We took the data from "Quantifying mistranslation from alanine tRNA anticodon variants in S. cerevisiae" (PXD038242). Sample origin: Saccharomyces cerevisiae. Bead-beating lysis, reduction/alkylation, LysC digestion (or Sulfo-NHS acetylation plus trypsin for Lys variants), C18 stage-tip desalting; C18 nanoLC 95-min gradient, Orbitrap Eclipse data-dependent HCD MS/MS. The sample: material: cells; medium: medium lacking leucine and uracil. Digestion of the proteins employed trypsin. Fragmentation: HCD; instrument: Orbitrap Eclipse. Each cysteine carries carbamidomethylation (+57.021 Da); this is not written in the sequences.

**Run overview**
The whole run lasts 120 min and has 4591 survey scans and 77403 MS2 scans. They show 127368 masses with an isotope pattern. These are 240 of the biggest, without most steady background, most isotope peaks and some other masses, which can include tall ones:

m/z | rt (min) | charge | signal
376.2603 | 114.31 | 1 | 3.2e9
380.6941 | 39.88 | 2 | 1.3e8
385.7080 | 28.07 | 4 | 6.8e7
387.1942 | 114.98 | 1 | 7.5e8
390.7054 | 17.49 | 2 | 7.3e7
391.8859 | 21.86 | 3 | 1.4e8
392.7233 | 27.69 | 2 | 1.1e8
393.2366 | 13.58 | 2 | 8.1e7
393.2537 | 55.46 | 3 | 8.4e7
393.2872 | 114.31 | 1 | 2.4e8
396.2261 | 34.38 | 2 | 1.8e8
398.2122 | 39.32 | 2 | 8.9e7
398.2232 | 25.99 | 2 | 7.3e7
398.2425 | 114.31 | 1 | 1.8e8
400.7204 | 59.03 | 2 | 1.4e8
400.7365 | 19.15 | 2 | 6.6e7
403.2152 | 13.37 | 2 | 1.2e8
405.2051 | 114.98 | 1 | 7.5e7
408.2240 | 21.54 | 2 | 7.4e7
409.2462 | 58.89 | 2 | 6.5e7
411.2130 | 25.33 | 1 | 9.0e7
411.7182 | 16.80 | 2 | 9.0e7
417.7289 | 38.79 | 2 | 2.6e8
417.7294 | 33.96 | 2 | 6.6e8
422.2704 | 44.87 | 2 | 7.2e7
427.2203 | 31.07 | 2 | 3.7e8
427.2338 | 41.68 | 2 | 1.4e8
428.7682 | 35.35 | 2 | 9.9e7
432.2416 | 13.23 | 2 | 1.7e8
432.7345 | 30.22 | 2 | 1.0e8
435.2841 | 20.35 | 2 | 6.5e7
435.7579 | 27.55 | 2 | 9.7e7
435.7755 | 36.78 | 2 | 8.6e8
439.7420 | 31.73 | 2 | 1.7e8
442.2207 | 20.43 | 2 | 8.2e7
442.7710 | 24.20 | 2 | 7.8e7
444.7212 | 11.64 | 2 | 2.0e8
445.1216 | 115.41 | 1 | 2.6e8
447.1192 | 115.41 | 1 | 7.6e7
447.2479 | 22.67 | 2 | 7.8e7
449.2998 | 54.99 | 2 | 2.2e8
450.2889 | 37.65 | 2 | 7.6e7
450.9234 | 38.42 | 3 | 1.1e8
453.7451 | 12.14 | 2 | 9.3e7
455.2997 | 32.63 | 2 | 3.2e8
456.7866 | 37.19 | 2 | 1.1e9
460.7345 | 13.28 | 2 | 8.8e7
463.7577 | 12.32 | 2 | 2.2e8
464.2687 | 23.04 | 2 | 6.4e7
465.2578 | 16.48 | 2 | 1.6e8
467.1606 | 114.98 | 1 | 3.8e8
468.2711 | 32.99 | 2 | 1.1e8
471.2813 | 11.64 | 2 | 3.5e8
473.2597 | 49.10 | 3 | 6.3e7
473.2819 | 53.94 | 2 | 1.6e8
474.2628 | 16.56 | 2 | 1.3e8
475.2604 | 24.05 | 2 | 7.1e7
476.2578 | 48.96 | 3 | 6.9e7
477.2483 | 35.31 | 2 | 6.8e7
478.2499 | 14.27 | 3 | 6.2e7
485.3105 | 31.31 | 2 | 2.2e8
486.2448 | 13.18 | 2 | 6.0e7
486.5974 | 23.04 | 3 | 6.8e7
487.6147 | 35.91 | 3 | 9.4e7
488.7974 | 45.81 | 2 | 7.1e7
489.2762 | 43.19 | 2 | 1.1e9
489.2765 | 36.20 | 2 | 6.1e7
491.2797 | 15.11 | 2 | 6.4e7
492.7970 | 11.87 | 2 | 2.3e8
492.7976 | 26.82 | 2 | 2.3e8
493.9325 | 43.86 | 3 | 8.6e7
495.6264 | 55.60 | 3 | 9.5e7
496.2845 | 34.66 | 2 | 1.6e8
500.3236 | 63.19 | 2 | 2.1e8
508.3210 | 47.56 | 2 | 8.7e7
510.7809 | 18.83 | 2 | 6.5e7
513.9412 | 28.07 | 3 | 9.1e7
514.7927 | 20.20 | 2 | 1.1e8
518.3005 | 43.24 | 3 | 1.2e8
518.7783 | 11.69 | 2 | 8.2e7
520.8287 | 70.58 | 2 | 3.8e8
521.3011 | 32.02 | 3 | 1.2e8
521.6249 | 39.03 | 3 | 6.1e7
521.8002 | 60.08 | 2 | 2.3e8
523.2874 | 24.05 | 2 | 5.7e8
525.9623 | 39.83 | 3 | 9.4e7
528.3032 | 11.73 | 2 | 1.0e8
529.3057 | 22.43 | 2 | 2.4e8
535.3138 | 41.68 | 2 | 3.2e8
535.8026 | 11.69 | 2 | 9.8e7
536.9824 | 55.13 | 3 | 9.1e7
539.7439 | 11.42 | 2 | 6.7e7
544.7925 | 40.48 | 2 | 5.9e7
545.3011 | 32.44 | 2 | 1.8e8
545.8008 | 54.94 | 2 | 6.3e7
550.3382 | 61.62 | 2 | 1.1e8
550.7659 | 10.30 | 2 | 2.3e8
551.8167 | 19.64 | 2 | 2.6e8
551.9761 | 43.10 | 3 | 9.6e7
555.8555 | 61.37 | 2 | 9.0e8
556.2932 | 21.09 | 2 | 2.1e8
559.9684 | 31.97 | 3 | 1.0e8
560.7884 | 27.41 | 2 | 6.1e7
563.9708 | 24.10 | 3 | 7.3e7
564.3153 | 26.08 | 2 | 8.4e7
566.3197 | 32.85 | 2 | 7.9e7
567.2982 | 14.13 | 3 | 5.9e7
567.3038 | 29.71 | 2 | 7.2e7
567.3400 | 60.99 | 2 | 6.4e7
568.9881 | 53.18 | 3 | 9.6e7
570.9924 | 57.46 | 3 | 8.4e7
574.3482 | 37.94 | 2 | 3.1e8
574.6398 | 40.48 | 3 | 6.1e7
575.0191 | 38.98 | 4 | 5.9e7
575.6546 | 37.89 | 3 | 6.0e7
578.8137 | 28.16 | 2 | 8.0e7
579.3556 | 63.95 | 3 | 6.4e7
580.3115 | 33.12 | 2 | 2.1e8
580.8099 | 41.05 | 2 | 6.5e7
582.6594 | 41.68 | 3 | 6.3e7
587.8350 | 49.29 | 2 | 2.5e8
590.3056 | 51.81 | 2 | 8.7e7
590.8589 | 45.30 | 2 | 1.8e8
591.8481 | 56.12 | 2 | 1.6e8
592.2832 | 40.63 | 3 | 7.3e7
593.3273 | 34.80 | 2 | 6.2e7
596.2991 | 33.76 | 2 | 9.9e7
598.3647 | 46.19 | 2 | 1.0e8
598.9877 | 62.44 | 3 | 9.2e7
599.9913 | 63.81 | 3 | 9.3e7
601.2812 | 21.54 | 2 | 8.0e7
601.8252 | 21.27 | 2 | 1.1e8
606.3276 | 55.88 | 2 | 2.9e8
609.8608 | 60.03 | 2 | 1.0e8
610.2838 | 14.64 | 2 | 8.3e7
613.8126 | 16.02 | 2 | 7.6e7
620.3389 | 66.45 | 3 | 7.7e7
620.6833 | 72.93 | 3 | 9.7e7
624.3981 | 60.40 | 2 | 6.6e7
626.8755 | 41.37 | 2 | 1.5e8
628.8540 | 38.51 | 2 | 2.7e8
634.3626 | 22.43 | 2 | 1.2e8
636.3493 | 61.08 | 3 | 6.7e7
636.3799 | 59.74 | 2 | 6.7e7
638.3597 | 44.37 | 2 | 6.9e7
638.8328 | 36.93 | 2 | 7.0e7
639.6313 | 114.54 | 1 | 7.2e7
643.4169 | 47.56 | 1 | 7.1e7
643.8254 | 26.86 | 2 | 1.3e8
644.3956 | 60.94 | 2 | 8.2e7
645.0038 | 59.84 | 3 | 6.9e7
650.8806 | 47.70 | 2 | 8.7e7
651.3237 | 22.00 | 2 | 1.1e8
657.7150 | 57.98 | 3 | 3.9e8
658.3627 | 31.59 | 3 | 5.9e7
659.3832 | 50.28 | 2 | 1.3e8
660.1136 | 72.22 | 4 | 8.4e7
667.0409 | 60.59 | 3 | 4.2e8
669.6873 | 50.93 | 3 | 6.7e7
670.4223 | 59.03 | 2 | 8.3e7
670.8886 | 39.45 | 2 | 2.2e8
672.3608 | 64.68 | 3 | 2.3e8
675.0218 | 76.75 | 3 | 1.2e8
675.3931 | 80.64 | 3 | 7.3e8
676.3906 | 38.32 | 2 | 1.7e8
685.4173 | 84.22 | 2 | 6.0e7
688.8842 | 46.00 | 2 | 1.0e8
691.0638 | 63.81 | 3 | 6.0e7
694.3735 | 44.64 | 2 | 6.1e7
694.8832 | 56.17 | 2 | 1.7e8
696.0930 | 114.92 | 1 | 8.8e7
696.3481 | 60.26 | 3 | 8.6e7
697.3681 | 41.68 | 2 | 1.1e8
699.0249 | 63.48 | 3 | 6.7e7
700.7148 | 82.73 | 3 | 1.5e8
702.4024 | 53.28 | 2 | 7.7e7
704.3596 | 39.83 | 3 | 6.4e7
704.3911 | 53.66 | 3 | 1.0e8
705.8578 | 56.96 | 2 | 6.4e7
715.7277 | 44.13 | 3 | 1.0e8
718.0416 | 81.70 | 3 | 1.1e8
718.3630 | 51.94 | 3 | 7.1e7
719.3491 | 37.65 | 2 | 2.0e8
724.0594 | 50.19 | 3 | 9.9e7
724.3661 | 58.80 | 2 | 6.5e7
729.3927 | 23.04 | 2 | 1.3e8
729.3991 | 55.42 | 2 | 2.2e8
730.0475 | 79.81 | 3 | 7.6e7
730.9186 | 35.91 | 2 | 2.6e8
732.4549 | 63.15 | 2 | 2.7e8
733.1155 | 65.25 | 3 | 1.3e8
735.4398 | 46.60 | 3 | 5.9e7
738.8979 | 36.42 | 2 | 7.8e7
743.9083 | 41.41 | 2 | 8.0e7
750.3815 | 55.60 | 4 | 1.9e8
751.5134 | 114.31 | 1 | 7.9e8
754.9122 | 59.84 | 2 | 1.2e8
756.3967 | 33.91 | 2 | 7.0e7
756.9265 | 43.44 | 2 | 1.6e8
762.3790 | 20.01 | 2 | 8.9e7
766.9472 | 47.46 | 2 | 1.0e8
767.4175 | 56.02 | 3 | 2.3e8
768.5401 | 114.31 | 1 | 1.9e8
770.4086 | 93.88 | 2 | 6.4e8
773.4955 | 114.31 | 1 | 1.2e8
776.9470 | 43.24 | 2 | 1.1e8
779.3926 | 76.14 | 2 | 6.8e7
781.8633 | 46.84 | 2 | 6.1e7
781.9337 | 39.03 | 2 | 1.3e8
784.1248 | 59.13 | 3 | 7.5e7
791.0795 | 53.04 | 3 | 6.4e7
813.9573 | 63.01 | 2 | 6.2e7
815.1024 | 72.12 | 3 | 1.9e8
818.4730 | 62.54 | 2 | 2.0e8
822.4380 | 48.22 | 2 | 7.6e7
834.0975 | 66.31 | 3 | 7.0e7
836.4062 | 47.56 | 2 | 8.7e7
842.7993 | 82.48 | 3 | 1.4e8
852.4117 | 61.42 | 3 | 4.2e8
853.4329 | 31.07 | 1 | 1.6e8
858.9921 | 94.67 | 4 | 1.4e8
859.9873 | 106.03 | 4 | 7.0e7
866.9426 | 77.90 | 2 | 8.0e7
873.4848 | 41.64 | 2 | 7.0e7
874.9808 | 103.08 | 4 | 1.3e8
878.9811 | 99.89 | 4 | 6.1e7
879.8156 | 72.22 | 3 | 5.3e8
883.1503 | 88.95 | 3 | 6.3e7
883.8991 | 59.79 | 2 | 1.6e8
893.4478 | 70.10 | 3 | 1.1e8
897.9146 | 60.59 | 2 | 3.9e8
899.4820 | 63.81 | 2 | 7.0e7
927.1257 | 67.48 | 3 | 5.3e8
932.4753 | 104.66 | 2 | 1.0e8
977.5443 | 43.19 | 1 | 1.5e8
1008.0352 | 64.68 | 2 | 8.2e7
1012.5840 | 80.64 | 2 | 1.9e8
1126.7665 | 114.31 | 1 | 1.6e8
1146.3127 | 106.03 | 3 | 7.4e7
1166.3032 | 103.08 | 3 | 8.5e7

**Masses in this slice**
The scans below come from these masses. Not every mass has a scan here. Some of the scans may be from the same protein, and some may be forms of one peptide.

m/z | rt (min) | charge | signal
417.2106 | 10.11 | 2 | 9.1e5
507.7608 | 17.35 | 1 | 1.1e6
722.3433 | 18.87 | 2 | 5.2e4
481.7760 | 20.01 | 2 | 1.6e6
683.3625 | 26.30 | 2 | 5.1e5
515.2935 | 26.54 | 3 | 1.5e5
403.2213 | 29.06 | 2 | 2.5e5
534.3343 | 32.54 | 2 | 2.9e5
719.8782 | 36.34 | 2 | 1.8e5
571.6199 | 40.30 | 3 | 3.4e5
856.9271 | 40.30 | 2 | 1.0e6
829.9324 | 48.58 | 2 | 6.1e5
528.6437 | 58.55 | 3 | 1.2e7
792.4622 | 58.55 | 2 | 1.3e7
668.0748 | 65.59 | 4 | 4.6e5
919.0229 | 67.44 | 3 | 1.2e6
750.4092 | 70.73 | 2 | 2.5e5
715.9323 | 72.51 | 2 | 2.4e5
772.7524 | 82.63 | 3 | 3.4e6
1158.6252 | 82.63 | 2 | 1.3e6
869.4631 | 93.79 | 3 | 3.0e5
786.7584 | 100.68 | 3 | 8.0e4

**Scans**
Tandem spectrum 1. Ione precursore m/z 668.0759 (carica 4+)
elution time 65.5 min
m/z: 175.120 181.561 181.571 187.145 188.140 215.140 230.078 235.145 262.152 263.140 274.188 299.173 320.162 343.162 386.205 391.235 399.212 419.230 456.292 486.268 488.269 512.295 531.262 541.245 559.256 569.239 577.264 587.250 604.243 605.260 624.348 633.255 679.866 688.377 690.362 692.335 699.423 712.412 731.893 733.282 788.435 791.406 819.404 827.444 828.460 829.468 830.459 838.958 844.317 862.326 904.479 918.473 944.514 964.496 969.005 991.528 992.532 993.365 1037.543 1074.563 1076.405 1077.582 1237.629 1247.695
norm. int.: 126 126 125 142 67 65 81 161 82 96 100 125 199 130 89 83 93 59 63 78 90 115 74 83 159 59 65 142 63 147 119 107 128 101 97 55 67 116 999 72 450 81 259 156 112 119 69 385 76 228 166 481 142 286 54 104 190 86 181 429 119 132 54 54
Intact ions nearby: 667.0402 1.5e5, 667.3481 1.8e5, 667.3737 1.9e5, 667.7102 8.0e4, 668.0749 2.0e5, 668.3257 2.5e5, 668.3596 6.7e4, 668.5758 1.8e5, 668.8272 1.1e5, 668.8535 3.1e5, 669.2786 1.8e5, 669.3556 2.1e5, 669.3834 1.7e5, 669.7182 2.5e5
Fragment assignments: 175.120 is y1, 262.152 is y2, 399.212 is y3, 512.295 is y4, 712.412 is y6, 827.444 is y7, 964.496 is y8, 1077.582 is y9, 1247.695 is y10, 624.348 is y10^2, 688.377 is y11^2, 731.893 is y12^2, 488.269 is y12^3, 788.435 is y13^2, 838.958 is y14^2, 904.479 is y15^2, 969.005 is y16^2, 604.243 is b6, 733.282 is b7, 862.326 is b8, 993.365 is b9, 679.866 is y11-NH3^2, 844.317 is b8-H2O, 1076.405 is b10-H2O, 187.145 is int(TI-CO), 215.140 is int(TI), 299.173 is int(QK(ac)), 386.205 is int(SQK(ac))
Likeliest peptide: VGACTDEEMTISQK(ac)LHDSILHSR
Match confidence: near certain, 99%
Runners-up: none
Apparently also in the isolation window: VYGVVEMALAER (2+, m/z 668.85): 263.140 is b2, 320.162 is b3, 419.230 is b4, 690.362 is y6, 819.404 is y7, 918.473 is y8, 1074.563 is y10, 1237.629 is y11

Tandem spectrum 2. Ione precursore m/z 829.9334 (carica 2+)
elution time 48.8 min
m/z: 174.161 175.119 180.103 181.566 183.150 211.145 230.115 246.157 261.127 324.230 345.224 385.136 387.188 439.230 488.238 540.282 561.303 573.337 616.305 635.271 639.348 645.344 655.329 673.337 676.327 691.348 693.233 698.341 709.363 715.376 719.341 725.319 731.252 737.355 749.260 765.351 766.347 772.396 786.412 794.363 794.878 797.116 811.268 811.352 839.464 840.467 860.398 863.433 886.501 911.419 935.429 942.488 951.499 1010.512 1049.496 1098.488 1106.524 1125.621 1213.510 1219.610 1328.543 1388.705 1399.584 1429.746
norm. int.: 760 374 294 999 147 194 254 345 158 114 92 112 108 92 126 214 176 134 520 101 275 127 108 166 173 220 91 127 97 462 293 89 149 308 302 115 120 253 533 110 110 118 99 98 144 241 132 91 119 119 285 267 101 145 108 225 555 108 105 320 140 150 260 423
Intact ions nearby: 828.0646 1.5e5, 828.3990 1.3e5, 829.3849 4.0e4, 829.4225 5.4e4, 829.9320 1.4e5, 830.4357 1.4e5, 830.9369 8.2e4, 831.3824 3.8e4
Fragment assignments: 175.119 is y1, 246.157 is y2, 616.305 is y6, 715.376 is y7, 772.396 is y8, 1049.496 is y10, 1106.524 is y11, 1219.610 is y12, 1429.746 is y14, 230.115 is b2, 324.230 is int(PLI)
Likeliest peptide: TQPLIGNYGVPSGEAR
Match confidence: near certain, 99%
Runners-up: none

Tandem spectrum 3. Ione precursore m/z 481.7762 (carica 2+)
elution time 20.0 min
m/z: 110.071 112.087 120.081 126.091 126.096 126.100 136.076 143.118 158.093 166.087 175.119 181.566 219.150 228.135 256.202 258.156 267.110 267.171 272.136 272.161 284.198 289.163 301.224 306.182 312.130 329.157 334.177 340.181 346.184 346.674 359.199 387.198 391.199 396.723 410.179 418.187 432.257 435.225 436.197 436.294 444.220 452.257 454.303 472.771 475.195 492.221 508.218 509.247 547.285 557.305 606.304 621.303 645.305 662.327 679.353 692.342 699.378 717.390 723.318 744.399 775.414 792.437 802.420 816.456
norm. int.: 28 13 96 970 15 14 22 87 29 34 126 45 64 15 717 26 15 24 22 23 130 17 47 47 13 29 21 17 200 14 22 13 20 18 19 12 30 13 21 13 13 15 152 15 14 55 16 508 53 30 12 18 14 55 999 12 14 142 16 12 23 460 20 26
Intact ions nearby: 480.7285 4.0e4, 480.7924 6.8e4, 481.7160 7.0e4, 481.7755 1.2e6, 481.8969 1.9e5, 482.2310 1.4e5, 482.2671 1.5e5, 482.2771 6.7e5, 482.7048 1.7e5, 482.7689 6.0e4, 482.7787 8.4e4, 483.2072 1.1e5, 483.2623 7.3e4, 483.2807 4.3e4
Fragment assignments: 175.119 is y1, 289.163 is y2, 346.184 is y3, 509.247 is y4, 679.353 is y5, 340.181 is y5^2, 792.437 is y6, 396.723 is y6^2, 284.198 is b2, 454.303 is b3, 158.093 is y1-NH3, 272.136 is y2-NH3, 329.157 is y3-NH3, 492.221 is y4-NH3, 662.327 is y5-NH3, 775.414 is y6-NH3, 267.171 is b2-NH3, 436.294 is b3-H2O, 143.118 is a1, 256.202 is a2, 472.771 is parent-H2O^2, 306.182 is int(K(ac)Y-CO), 334.177 is int(K(ac)Y), 391.199 is int(K(ac)YG), 112.087 is imm. R-NH3, 126.091 is imm. K(ac)-NH3, 136.076 is imm. Y
Likeliest peptide: K(ac)LK(ac)YGNR
Match confidence: likely, 80%
Runners-up: K(ac)IK(ac)YGNR, long shot, 10%

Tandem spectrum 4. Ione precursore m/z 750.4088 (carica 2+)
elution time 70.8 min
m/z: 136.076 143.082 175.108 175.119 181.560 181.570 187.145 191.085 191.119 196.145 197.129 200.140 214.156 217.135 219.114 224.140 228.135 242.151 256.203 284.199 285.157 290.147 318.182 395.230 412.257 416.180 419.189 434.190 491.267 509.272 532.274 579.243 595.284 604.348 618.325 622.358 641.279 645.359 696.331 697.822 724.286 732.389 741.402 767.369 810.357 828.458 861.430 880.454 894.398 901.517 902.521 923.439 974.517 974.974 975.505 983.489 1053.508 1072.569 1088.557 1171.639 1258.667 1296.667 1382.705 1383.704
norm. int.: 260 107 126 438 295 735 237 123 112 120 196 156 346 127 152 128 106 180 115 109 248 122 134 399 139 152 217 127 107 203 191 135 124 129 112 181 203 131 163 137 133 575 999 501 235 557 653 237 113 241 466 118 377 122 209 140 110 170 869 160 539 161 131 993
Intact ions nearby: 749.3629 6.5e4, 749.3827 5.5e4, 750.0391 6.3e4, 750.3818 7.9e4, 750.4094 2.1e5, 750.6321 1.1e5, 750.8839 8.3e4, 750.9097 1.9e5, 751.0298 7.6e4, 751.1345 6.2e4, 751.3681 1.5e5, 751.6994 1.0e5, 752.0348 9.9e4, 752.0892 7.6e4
Fragment assignments: 175.119 is y1, 290.147 is y2, 419.189 is y3, 532.274 is y4, 645.359 is y5, 732.389 is y6, 861.430 is y7, 974.517 is y8, 1088.557 is y9, 1258.667 is y10, 242.151 is b2, 412.257 is b3, 224.140 is b2-H2O, 395.230 is b3-NH3, 509.272 is b4-NH3, 622.358 is b5-NH3, 214.156 is a2, 741.402 is parent-H2O^2, 200.140 is int(NL-CO), 228.135 is int(NL), 256.203 is int(LK(ac)-CO), 284.199 is int(LK(ac)), 285.157 is int(K(ac)N)
Likeliest peptide: QLK(ac)NLESLIEDR
Match confidence: near certain, 99%
Runners-up: none

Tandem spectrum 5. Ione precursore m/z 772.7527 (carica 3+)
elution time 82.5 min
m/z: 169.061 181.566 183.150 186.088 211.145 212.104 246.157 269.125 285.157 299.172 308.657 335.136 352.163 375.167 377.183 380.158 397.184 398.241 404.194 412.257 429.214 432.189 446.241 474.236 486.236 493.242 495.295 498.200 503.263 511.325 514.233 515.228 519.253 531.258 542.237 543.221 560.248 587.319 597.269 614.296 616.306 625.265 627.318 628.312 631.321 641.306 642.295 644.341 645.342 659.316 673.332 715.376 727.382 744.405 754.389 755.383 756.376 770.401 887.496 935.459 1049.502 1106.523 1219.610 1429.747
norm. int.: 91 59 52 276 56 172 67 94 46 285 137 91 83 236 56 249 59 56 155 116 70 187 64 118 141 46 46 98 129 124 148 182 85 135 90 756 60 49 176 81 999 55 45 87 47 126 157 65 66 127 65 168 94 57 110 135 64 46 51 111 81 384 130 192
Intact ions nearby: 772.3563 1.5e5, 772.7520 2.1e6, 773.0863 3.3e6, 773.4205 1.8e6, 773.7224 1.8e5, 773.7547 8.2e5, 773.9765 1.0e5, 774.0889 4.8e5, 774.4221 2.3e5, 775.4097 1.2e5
Against scan 2, the neutral mass is about 657.38 Da heavier. Shared peaks include scan 2's y2, y6, y7, y10, y11, y12 and y14. Shifted by that mass: that scan's b2 to 887.496 (b8 here).
Fragment assignments: 246.157 is y2, 519.253 is y5, 616.306 is y6, 308.657 is y6^2, 715.376 is y7, 935.459 is y9, 1049.502 is y10, 1106.523 is y11, 1219.610 is y12, 1429.747 is y14, 186.088 is b2, 299.172 is b3, 412.257 is b4, 511.325 is b5, 887.496 is b8, 754.389 is y8-H2O, 770.401 is y15-H2O^2, 169.061 is b2-NH3, 183.150 is int(PL-CO), 211.145 is int(PL), 285.157 is int(IGN), 335.136 is int(GNY), 377.183 is int(FTQ), 398.241 is int(LIGN), 474.236 is int(FTQP), 495.295 is int(PLIGN)
Likeliest peptide: GQILVFTQPLIGNYGVPSGEAR
Match confidence: near certain, 99%
Runners-up: none

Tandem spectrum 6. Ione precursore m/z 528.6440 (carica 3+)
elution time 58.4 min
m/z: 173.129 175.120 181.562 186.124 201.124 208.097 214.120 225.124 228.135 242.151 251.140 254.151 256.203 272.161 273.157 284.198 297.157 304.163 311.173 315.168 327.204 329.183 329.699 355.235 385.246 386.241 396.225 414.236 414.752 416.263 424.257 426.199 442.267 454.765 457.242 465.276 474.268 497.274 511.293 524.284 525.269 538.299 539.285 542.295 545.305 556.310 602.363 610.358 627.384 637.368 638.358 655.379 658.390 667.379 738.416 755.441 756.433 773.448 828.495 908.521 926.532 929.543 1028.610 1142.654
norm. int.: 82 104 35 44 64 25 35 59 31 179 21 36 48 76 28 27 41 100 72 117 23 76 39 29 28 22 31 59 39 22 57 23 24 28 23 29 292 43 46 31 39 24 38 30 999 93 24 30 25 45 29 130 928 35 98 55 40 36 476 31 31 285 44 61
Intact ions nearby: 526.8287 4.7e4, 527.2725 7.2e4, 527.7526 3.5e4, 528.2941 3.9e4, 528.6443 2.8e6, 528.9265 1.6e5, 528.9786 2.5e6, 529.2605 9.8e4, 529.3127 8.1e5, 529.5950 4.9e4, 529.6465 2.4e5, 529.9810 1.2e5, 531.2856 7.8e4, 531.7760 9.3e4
Fragment assignments: 175.120 is y1, 304.163 is y2, 474.268 is y3, 545.305 is y4, 273.157 is y4^2, 658.390 is y5, 329.699 is y5^2, 828.495 is y6, 414.752 is y6^2, 929.543 is y7, 465.276 is y7^2, 1028.610 is y8, 1142.654 is y9, 242.151 is b2, 329.183 is b3, 442.267 is b4, 556.310 is b5, 655.379 is b6, 756.433 is b7, 926.532 is b8, 457.242 is y3-NH3, 225.124 is b2-NH3, 311.173 is b3-H2O, 424.257 is b4-H2O, 538.299 is b5-H2O, 539.285 is b5-NH3, 637.368 is b6-H2O, 638.358 is b6-NH3, 738.416 is b7-H2O, 908.521 is b8-H2O, 454.765 is b8-H2O^2, 627.384 is a6, 173.129 is int(SI-CO), 186.124 is int(NV-CO), 201.124 is int(SI), 214.120 is int(NV), 228.135 is int(IN), 254.151 is int(TK(ac)-H2O), 256.203 is int(K(ac)L-CO), 272.161 is int(TK(ac)), 284.198 is int(K(ac)L), 297.157 is int(SIN-H2O), 315.168 is int(SIN), 327.204 is int(INV), 355.235 is int(K(ac)LA), 385.246 is int(TK(ac)L), 414.236 is int(SINV)
Likeliest peptide: LQSINVTK(ac)LAK(ac)ER
Match confidence: very likely, 90%
Runners-up: none

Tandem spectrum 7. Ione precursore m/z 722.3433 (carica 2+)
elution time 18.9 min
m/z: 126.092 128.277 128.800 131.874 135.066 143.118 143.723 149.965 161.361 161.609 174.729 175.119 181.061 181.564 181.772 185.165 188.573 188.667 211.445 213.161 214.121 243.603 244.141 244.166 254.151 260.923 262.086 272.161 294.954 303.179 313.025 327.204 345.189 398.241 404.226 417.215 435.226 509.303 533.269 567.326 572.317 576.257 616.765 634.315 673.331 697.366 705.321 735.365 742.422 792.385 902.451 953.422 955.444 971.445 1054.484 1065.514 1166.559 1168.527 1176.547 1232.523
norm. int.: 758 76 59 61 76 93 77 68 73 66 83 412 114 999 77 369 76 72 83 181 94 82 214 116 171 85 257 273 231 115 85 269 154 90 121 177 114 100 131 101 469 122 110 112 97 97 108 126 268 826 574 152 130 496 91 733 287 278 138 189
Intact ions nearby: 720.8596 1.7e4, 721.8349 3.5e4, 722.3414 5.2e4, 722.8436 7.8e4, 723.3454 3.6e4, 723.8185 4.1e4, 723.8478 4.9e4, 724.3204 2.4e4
Fragment assignments: none made
Likeliest peptide: no reliable match

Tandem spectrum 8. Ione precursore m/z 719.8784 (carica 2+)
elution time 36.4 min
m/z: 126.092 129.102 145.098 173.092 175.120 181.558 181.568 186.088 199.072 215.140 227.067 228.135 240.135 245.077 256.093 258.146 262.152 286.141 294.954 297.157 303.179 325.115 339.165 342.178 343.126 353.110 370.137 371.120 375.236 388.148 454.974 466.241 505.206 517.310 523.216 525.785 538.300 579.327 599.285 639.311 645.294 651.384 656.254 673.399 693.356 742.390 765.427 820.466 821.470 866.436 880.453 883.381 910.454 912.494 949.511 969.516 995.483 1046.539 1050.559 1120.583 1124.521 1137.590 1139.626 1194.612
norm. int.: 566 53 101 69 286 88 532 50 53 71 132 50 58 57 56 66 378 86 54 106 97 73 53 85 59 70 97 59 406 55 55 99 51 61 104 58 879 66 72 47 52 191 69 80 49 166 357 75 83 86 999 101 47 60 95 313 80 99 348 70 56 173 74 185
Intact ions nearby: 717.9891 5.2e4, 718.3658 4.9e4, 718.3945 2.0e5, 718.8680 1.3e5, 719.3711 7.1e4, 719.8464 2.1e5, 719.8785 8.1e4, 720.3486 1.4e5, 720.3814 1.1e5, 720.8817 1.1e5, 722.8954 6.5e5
Fragment assignments: 175.120 is y1, 303.179 is y2, 466.241 is y3, 579.327 is y4, 742.390 is y5, 912.494 is y6, 969.516 is y7, 1139.626 is y8, 186.088 is b3, 126.092 is imm. K(ac)-NH3
Likeliest peptide: GAGNK(ac)GK(ac)YLYQR
Match confidence: toss-up, 40%
Runners-up: anything else, toss-up, 60%

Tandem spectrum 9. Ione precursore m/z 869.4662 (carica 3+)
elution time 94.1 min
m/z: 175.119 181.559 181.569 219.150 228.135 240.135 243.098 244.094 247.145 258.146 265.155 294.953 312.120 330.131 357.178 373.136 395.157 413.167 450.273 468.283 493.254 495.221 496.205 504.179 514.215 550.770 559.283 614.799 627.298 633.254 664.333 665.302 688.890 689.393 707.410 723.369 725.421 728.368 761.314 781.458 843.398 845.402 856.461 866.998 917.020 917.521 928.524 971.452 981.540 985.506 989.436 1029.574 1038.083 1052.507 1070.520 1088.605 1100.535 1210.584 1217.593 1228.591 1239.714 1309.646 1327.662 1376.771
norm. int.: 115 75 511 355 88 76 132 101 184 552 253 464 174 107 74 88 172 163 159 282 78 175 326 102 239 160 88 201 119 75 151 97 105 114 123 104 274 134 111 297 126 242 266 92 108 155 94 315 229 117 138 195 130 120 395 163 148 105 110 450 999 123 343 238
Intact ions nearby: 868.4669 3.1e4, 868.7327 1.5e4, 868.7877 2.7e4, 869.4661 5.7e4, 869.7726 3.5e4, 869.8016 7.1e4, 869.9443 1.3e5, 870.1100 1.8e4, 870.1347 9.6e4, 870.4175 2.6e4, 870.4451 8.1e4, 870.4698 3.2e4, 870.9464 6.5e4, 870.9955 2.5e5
Fragment assignments: 175.119 is y1, 781.458 is y7, 928.524 is y8, 1029.574 is y9, 1239.714 is y11, 1376.771 is y12, 688.890 is y12^2, 917.020 is y16^2, 981.540 is y17^2, 1038.083 is y18^2, 1088.605 is y19^2, 243.098 is b2, 330.131 is b3, 312.120 is b3-H2O, 413.167 is b4-H2O, 514.215 is b5-H2O, 627.298 is b6-H2O, 689.393 is y12^2 iso1, 917.521 is y16^2 iso1
Likeliest peptide: (ac)-AESTTLETIEIHPITFPPEVLAR
Match confidence: near certain, 99%
Runners-up: none

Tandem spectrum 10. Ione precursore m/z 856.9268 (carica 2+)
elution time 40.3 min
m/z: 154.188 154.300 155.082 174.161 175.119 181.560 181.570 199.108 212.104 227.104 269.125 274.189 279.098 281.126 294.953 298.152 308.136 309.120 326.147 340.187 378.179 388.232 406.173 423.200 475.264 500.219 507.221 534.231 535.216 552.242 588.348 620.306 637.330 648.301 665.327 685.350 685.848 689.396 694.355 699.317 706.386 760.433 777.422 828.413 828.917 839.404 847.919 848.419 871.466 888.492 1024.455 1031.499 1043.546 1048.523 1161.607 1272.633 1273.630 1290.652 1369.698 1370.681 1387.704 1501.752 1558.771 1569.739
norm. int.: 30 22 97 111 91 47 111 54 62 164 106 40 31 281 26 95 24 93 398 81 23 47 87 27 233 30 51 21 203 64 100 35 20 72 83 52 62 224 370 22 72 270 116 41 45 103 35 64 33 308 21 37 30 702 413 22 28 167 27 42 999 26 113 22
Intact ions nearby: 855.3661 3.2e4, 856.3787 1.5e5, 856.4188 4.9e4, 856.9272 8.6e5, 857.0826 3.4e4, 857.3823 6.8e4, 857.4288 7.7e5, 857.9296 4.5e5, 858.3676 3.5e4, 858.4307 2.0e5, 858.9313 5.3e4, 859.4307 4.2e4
Fragment assignments: 175.119 is y1, 274.189 is y2, 388.232 is y3, 475.264 is y4, 588.348 is y5, 689.396 is y6, 760.433 is y7, 888.492 is y8, 1048.523 is y9, 1161.607 is y10, 1290.652 is y11, 1387.704 is y12, 694.355 is y12^2, 1501.752 is y13, 1558.771 is y14, 828.413 is y15^2, 155.082 is b2, 212.104 is b3, 326.147 is b4, 423.200 is b5, 552.242 is b6, 665.327 is b7, 1024.455 is b10, 871.466 is y8-NH3, 1031.499 is y9-NH3, 1272.633 is y11-H2O, 1273.630 is y11-NH3, 1369.698 is y12-H2O, 1370.681 is y12-NH3, 685.350 is y12-H2O^2, 685.848 is y12-NH3^2, 308.136 is b4-H2O, 309.120 is b4-NH3, 406.173 is b5-NH3, 534.231 is b6-H2O, 535.216 is b6-NH3, 648.301 is b7-NH3, 298.152 is a4, 637.330 is a7, 847.919 is parent-H2O^2, 848.419 is parent-NH3^2, 199.108 is int(PE-CO), 227.104 is int(PE), 269.125 is int(PGN), 340.187 is int(PEL), 500.219 is int(PELC), 699.317 is int(PELCQA), 828.917 is y15^2 iso1
Likeliest peptide: GPGNPELCQATISNVR
Match confidence: near certain, 99%
Runners-up: none

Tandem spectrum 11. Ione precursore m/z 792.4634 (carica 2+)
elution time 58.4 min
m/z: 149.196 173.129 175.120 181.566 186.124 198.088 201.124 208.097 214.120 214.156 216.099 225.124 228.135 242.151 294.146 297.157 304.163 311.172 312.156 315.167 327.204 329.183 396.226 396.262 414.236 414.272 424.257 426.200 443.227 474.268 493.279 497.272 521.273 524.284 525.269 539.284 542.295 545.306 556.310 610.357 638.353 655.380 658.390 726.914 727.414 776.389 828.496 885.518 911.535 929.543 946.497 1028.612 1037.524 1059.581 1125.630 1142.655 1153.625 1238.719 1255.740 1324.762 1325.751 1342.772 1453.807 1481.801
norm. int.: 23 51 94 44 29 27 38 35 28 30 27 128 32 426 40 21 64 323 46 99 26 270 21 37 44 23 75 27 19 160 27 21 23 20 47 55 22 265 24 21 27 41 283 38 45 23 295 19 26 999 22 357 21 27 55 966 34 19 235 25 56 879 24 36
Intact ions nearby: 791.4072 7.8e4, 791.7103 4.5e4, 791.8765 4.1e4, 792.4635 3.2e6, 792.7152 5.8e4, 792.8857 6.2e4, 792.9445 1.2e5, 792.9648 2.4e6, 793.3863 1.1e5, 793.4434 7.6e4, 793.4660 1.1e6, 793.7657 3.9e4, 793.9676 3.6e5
The same neutral mass as scan 6, at another charge and at about the same time. Recurring here: scan 6's y2, y3, y4, y5, y6, y7, y8 and y9.
Fragment assignments: 175.120 is y1, 304.163 is y2, 474.268 is y3, 545.306 is y4, 658.390 is y5, 828.496 is y6, 929.543 is y7, 1028.612 is y8, 1142.655 is y9, 1255.740 is y10, 1342.772 is y11, 242.151 is b2, 329.183 is b3, 556.310 is b5, 655.380 is b6, 911.535 is y7-H2O, 1125.630 is y9-NH3, 1238.719 is y10-NH3, 1324.762 is y11-H2O, 1325.751 is y11-NH3, 1453.807 is y12-NH3, 726.914 is y12-H2O^2, 225.124 is b2-NH3, 311.172 is b3-H2O, 312.156 is b3-NH3, 424.257 is b4-H2O, 539.284 is b5-NH3, 638.353 is b6-NH3, 214.156 is a2, 173.129 is int(SI-CO), 186.124 is int(NV-CO), 198.088 is int(QS-H2O), 201.124 is int(SI), 214.120 is int(NV), 216.099 is int(QS), 228.135 is int(IN), 297.157 is int(SIN-H2O), 315.167 is int(SIN), 327.204 is int(INV), 414.236 is int(SINV), 443.227 is int(QSIN), 727.414 is y12-H2O^2 iso1
Likeliest peptide: LQSINVTK(ac)LAK(ac)ER
Match confidence: very likely, 90%
Runners-up: none

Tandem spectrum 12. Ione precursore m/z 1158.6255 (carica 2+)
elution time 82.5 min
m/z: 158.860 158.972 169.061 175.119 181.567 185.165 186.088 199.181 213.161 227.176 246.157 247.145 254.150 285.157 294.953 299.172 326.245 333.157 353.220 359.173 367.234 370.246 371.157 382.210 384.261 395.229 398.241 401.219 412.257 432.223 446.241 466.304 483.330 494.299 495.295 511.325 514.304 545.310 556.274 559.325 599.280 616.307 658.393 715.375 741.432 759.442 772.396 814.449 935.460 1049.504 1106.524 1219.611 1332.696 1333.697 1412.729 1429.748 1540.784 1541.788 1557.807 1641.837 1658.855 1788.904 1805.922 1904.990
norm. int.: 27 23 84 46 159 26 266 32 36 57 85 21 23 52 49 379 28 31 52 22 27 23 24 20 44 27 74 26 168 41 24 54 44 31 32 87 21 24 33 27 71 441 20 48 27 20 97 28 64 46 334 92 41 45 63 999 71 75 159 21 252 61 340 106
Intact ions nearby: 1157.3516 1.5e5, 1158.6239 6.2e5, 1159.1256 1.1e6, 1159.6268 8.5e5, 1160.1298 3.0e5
The same neutral mass as scan 5, in a different charge state and at about the same time. Recurring here: scan 5's y2, y6, y7, y9, y10, y11, y12 and y14.
Fragment assignments: 175.119 is y1, 246.157 is y2, 432.223 is y4, 616.307 is y6, 715.375 is y7, 772.396 is y8, 935.460 is y9, 1049.504 is y10, 1106.524 is y11, 1219.611 is y12, 1332.696 is y13, 1429.748 is y14, 1557.807 is y15, 1658.855 is y16, 1805.922 is y17, 1904.990 is y18, 186.088 is b2, 299.172 is b3, 412.257 is b4, 511.325 is b5, 658.393 is b6, 759.442 is b7, 599.280 is y6-NH3, 1412.729 is y14-NH3, 1540.784 is y15-NH3, 1641.837 is y16-NH3, 1788.904 is y17-NH3, 169.061 is b2-NH3, 395.229 is b4-NH3, 494.299 is b5-NH3, 741.432 is b7-H2O, 384.261 is a4, 483.330 is a5, 185.165 is int(LV-CO), 199.181 is int(IL-CO), 213.161 is int(LV), 227.176 is int(IL), 247.145 is int(VF), 254.150 is int(GVP), 285.157 is int(IGN), 326.245 is int(ILV), 371.157 is int(PSGE), 398.241 is int(LIGN), 495.295 is int(PLIGN), 1333.697 is y13 iso1, 1541.788 is y15-NH3 iso1
Likeliest peptide: GQILVFTQPLIGNYGVPSGEAR
Match confidence: near certain, 99%
Runners-up: none

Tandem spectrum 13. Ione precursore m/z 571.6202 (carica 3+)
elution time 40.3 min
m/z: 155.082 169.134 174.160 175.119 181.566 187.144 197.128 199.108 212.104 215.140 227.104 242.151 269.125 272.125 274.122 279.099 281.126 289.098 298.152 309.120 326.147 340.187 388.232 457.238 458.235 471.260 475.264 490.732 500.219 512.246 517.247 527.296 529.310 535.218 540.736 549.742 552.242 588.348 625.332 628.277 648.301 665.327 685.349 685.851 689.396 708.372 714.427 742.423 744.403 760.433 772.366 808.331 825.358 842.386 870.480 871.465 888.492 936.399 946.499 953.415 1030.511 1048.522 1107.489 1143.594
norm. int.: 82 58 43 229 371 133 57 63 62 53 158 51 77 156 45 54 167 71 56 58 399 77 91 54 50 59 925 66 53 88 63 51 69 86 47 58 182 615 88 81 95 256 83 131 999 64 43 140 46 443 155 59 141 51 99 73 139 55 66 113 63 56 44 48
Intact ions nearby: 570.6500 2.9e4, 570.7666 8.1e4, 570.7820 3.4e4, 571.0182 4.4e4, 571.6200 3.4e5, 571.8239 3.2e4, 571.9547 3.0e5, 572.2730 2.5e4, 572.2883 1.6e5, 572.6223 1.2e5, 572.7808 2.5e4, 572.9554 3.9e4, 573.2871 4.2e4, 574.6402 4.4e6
Same neutral mass as scan 10, in a different charge state and at about the same time. Recurring here: that scan's y1, y3, y4, y5, y6, y7, y8 and y9.
Fragment assignments: 175.119 is y1, 388.232 is y3, 475.264 is y4, 588.348 is y5, 689.396 is y6, 760.433 is y7, 888.492 is y8, 1048.522 is y9, 155.082 is b2, 212.104 is b3, 326.147 is b4, 552.242 is b6, 665.327 is b7, 825.358 is b8, 953.415 is b9, 458.235 is y4-NH3, 742.423 is y7-H2O, 870.480 is y8-H2O, 871.465 is y8-NH3, 1030.511 is y9-H2O, 1143.594 is y10-H2O, 685.349 is y12-H2O^2, 309.120 is b4-NH3, 535.218 is b6-NH3, 648.301 is b7-NH3, 808.331 is b8-NH3, 1107.489 is b11-H2O, 298.152 is a4, 187.144 is int(TI-CO), 197.128 is int(TI-H2O), 199.108 is int(PE-CO), 215.140 is int(TI), 227.104 is int(PE), 269.125 is int(PGN), 274.122 is int(LC), 289.098 is int(CQ), 340.187 is int(PEL), 500.219 is int(PELC), 628.277 is int(PELCQ), 685.851 is y12-H2O^2 iso1
Likeliest peptide: GPGNPELCQATISNVR
Match confidence: near certain, 99%
Runners-up: none

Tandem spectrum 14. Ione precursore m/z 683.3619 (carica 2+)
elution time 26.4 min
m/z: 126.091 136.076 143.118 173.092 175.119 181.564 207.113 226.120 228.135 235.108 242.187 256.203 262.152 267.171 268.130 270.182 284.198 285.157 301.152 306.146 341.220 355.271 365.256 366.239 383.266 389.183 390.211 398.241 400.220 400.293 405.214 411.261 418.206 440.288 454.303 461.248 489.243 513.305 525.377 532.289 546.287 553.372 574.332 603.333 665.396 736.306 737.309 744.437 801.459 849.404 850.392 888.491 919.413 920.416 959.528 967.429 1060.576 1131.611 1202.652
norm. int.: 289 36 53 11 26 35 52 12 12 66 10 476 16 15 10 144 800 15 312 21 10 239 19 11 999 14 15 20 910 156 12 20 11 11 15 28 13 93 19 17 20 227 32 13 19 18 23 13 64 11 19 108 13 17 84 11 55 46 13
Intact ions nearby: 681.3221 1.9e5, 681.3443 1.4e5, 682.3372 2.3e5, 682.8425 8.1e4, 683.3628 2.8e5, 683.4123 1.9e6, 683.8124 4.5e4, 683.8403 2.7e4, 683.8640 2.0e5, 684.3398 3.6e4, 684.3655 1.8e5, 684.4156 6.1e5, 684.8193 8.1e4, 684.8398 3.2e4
Fragment assignments: 175.119 is y1, 262.152 is y2, 390.211 is y3, 461.248 is y4, 574.332 is y5, 744.437 is y6, 801.459 is y7, 888.491 is y8, 959.528 is y9, 1060.576 is y10, 1131.611 is y11, 1202.652 is y12, 235.108 is b2, 306.146 is b3, 389.183 is b4-H2O, 207.113 is a2, 126.091 is imm. K(ac)-NH3, 136.076 is imm. Y, 143.118 is imm. K(ac)
Likeliest peptide: YAATASGK(ac)LAQSR
Match confidence: very likely, 90%
Runners-up: none

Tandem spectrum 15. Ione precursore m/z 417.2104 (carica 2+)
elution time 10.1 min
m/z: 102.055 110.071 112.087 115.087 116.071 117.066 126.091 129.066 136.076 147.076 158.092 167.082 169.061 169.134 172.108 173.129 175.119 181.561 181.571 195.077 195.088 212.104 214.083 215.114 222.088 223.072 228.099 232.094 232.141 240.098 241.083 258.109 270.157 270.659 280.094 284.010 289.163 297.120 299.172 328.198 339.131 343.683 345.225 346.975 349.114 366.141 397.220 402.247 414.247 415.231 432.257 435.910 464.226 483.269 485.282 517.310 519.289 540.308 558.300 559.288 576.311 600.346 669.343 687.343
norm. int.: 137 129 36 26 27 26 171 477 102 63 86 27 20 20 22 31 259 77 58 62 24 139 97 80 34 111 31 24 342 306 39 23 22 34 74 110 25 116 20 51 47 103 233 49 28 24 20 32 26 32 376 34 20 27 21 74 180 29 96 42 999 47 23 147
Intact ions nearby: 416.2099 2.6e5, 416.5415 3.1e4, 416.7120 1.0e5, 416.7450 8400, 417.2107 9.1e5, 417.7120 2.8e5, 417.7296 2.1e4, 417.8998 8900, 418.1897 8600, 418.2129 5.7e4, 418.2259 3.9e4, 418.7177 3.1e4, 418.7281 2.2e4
Fragment assignments: 175.119 is y1, 232.141 is y2, 345.225 is y3, 432.257 is y4, 519.289 is y5, 576.311 is y6, 258.109 is b2, 158.092 is y1-NH3, 215.114 is y2-NH3, 328.198 is y3-NH3, 414.247 is y4-H2O, 415.231 is y4-NH3, 558.300 is y6-H2O, 559.288 is y6-NH3, 687.343 is y7-NH3, 343.683 is y7-H2O^2, 240.098 is b2-H2O, 241.083 is b2-NH3, 297.120 is b3-H2O, 102.055 is a1, 214.083 is int(GSS-H2O), 232.094 is int(GSS), 112.087 is imm. R-NH3
Likeliest peptide: EQGSSLGR
Match confidence: near certain, 99%
Runners-up: none

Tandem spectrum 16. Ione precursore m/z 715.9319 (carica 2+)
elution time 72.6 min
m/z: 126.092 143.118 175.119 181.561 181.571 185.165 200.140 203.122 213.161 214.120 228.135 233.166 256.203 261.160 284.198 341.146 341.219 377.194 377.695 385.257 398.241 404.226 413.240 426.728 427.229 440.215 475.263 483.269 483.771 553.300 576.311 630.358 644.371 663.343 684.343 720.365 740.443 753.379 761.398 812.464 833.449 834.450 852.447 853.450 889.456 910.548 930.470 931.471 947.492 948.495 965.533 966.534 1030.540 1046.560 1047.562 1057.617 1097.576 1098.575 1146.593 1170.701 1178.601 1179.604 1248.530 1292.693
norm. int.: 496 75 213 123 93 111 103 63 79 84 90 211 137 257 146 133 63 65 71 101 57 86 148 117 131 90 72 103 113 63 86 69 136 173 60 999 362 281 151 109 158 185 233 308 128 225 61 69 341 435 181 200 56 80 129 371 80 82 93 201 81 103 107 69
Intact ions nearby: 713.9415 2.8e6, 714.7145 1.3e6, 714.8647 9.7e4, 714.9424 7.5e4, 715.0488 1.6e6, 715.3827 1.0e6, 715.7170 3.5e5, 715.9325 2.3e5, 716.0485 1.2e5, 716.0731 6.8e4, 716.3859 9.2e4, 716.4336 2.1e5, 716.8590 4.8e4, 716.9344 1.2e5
Fragment assignments: 175.119 is y1, 385.257 is y3, 740.443 is y6, 910.548 is y7, 1057.617 is y8, 1170.701 is y9, 261.160 is b2, 233.166 is a2, 126.092 is imm. K(ac)-NH3, 143.118 is imm. K(ac)
Likeliest peptide: FLIFK(ac)GK(ac)QPIR
Match confidence: very likely, 90%
Runners-up: none

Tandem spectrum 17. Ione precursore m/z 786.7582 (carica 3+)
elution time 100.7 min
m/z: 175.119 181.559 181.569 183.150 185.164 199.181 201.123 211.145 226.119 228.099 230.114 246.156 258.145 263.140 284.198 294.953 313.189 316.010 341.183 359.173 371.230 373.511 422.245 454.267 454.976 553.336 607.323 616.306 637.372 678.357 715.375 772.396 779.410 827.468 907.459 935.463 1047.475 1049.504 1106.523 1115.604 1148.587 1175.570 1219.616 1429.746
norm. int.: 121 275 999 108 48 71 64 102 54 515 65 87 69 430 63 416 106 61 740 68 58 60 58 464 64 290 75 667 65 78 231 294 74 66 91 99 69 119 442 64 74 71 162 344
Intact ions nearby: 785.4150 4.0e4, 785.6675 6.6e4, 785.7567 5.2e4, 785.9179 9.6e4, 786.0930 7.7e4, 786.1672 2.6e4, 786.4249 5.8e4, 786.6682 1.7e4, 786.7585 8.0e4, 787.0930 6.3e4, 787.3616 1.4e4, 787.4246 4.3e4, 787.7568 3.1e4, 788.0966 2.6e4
Against scan 12, the neutral mass is about 42.02 Da heavier. The peaks in common include that scan's y6, y7, y8, y9, y10, y11, y12 and y14. Moved by the same mass: scan 12's b2 to 228.099, b3 to 341.183, b4 to 454.267, b5 to 553.336.
Fragment assignments: 175.119 is y1, 246.156 is y2, 616.306 is y6, 715.375 is y7, 772.396 is y8, 935.463 is y9, 1049.504 is y10, 1106.523 is y11, 1219.616 is y12, 1429.746 is y14, 779.410 is y15^2, 228.099 is b2, 341.183 is b3, 454.267 is b4, 553.336 is b5, 313.189 is a3, 183.150 is int(PL-CO), 211.145 is int(PL), 226.119 is int(QP), 230.114 is int(TQ), 284.198 is int(LIG)
Likeliest peptide: (ac)-GQILVFTQPLIGNYGVPSGEAR
Match confidence: very likely, 85%
Runners-up: anything else, long shot, 15%

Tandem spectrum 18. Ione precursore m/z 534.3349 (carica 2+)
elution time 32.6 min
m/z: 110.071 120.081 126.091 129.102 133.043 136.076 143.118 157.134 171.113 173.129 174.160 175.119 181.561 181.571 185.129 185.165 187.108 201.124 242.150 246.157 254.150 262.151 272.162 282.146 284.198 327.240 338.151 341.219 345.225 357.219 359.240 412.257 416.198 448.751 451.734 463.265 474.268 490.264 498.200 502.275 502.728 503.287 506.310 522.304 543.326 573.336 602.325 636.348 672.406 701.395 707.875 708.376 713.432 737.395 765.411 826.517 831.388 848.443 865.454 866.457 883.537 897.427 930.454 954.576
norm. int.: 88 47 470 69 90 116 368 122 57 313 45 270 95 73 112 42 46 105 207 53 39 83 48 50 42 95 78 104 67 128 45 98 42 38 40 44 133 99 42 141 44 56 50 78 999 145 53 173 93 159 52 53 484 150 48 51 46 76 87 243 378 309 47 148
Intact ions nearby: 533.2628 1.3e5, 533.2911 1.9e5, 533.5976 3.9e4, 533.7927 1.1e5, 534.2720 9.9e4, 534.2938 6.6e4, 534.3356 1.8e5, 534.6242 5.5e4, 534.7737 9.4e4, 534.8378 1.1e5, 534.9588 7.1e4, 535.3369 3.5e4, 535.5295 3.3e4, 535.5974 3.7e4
Fragment assignments: 175.119 is y1, 543.326 is y4, 713.432 is y5, 357.219 is y5^2, 826.517 is y6, 883.537 is y7, 954.576 is y8, 185.129 is b2, 242.150 is b3, 157.134 is a2, 341.219 is int(GIK(ac)), 412.257 is int(AGIK(ac)), 126.091 is imm. K(ac)-NH3, 143.118 is imm. K(ac)
Likeliest peptide: IAGIK(ac)PK(ac)TR
Match confidence: very likely, 90%
Runners-up: none

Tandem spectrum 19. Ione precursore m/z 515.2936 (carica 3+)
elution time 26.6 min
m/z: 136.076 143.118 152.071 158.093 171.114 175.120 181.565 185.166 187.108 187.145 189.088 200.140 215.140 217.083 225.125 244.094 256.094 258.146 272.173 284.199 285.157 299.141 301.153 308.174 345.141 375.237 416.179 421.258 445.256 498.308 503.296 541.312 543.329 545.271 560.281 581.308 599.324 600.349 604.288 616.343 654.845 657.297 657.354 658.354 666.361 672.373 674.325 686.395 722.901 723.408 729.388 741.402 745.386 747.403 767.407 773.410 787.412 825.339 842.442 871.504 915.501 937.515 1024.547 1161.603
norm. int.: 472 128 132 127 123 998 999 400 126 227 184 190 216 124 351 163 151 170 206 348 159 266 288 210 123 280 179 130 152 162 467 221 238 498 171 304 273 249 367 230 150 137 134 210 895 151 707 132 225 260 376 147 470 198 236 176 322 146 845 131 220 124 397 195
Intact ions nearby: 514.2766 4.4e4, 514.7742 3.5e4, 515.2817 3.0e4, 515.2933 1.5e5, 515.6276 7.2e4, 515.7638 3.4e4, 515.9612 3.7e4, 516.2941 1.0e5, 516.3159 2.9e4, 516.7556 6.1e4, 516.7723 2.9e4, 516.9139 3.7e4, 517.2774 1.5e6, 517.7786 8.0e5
Fragment assignments: 175.120 is y1, 375.237 is y3, 503.296 is y4, 666.361 is y5, 767.407 is y6, 937.515 is y7, 1024.547 is y8, 1161.603 is y9, 581.308 is y9^2, 722.901 is y11^2, 158.093 is y1-NH3, 657.354 is y10-H2O^2, 185.166 is a2, 421.258 is int(LK(ac)H), 136.076 is imm. Y, 143.118 is imm. K(ac), 723.408 is y11^2 iso1
Likeliest peptide: VLK(ac)HSK(ac)TYQSIR
Match confidence: very likely, 85%
Runners-up: anything else, long shot, 15%

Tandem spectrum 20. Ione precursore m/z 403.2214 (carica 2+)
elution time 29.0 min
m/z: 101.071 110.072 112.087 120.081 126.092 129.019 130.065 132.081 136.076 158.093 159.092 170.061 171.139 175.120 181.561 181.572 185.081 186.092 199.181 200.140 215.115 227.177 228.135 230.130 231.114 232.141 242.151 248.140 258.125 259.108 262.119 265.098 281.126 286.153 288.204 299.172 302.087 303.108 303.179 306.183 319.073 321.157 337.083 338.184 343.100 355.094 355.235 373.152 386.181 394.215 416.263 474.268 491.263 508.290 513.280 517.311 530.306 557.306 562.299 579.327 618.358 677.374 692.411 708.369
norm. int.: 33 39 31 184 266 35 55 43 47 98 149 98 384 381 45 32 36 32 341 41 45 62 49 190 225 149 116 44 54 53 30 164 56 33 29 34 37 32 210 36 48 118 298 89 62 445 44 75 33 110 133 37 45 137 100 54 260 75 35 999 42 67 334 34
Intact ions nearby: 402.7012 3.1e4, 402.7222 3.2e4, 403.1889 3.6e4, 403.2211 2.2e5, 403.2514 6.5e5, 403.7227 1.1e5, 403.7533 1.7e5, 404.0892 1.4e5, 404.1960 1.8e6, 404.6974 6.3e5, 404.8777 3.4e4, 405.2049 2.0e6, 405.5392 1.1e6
Fragment assignments: 175.120 is y1, 232.141 is y2, 303.179 is y3, 416.263 is y4, 530.306 is y5, 677.374 is y6, 158.093 is y1-NH3, 215.115 is y2-NH3, 286.153 is y3-NH3, 513.280 is y5-NH3, 258.125 is b2-H2O, 259.108 is b2-NH3, 373.152 is b3-NH3, 101.071 is a1, 248.140 is a2, 394.215 is parent-H2O^2, 242.151 is int(LAG), 299.172 is int(NLA), 112.087 is imm. R-NH3, 120.081 is imm. F
Likeliest peptide: QFNLAGR
Match confidence: near certain, 99%
Runners-up: none

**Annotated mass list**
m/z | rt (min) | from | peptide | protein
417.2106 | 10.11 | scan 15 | EQGSSLGR | CPA1
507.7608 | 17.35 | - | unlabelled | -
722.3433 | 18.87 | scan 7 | unlabelled | -
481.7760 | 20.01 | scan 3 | K(ac)LK(ac)YGNR (I or L uncertain) | CPA1 (or a close relative)
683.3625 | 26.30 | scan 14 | YAATASGK(ac)LAQSR | MCX1
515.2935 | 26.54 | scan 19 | VLK(ac)HSK(ac)TYQSIR | NPR3
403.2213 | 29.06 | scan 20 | QFNLAGR | MCX1
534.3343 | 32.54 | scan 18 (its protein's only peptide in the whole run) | IAGIK(ac)PK(ac)TR | BYE1 (rests on one peptide)
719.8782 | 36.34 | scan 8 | GAGNK(ac)GK(ac)YLYQR (only a guess) | NPR3, if the peptide is right
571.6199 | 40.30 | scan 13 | GPGNPELCQATISNVR | CPA1
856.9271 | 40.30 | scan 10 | GPGNPELCQATISNVR | CPA1
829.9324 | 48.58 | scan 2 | TQPLIGNYGVPSGEAR | CPA1
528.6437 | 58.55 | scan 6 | LQSINVTK(ac)LAK(ac)ER | CPA1
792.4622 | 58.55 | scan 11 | LQSINVTK(ac)LAK(ac)ER | CPA1
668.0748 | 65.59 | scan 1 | VGACTDEEMTISQK(ac)LHDSILHSR | RRP43
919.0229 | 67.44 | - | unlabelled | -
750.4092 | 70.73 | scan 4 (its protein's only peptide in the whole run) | QLK(ac)NLESLIEDR | BUL2 (rests on one peptide)
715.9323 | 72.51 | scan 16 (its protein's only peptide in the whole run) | FLIFK(ac)GK(ac)QPIR | DUG3 (rests on one peptide)
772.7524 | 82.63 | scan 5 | GQILVFTQPLIGNYGVPSGEAR | CPA1
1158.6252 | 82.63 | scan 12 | GQILVFTQPLIGNYGVPSGEAR | CPA1
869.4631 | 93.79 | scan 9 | (ac)-AESTTLETIEIHPITFPPEVLAR | RRP43
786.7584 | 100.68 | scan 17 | (ac)-GQILVFTQPLIGNYGVPSGEAR | CPA1

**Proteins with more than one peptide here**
- Scans 1 and 9: 2 peptides of Exosome complex component RRP43 (RRP43, P25359). These scans cover residues 2-24 and 141-163 of its 394 residues.
- Scans 2, 3, 5, 6, 10, 11, 12, 13, 15 and 17: 6 peptides of Carbamoyl phosphate synthase arginine-specific small chain (CPA1, P07258). These scans cover residues 53-74, 137-144, 232-247, 280-286 and 396-408 of its 411 residues. 1 of the peptides could also come from a close relative.
- Scans 14 and 20: 2 peptides of ATP-dependent clpX-like chaperone, mitochondrial (MCX1, P38323). These scans cover residues 20-32 and 117-123 of its 520 residues.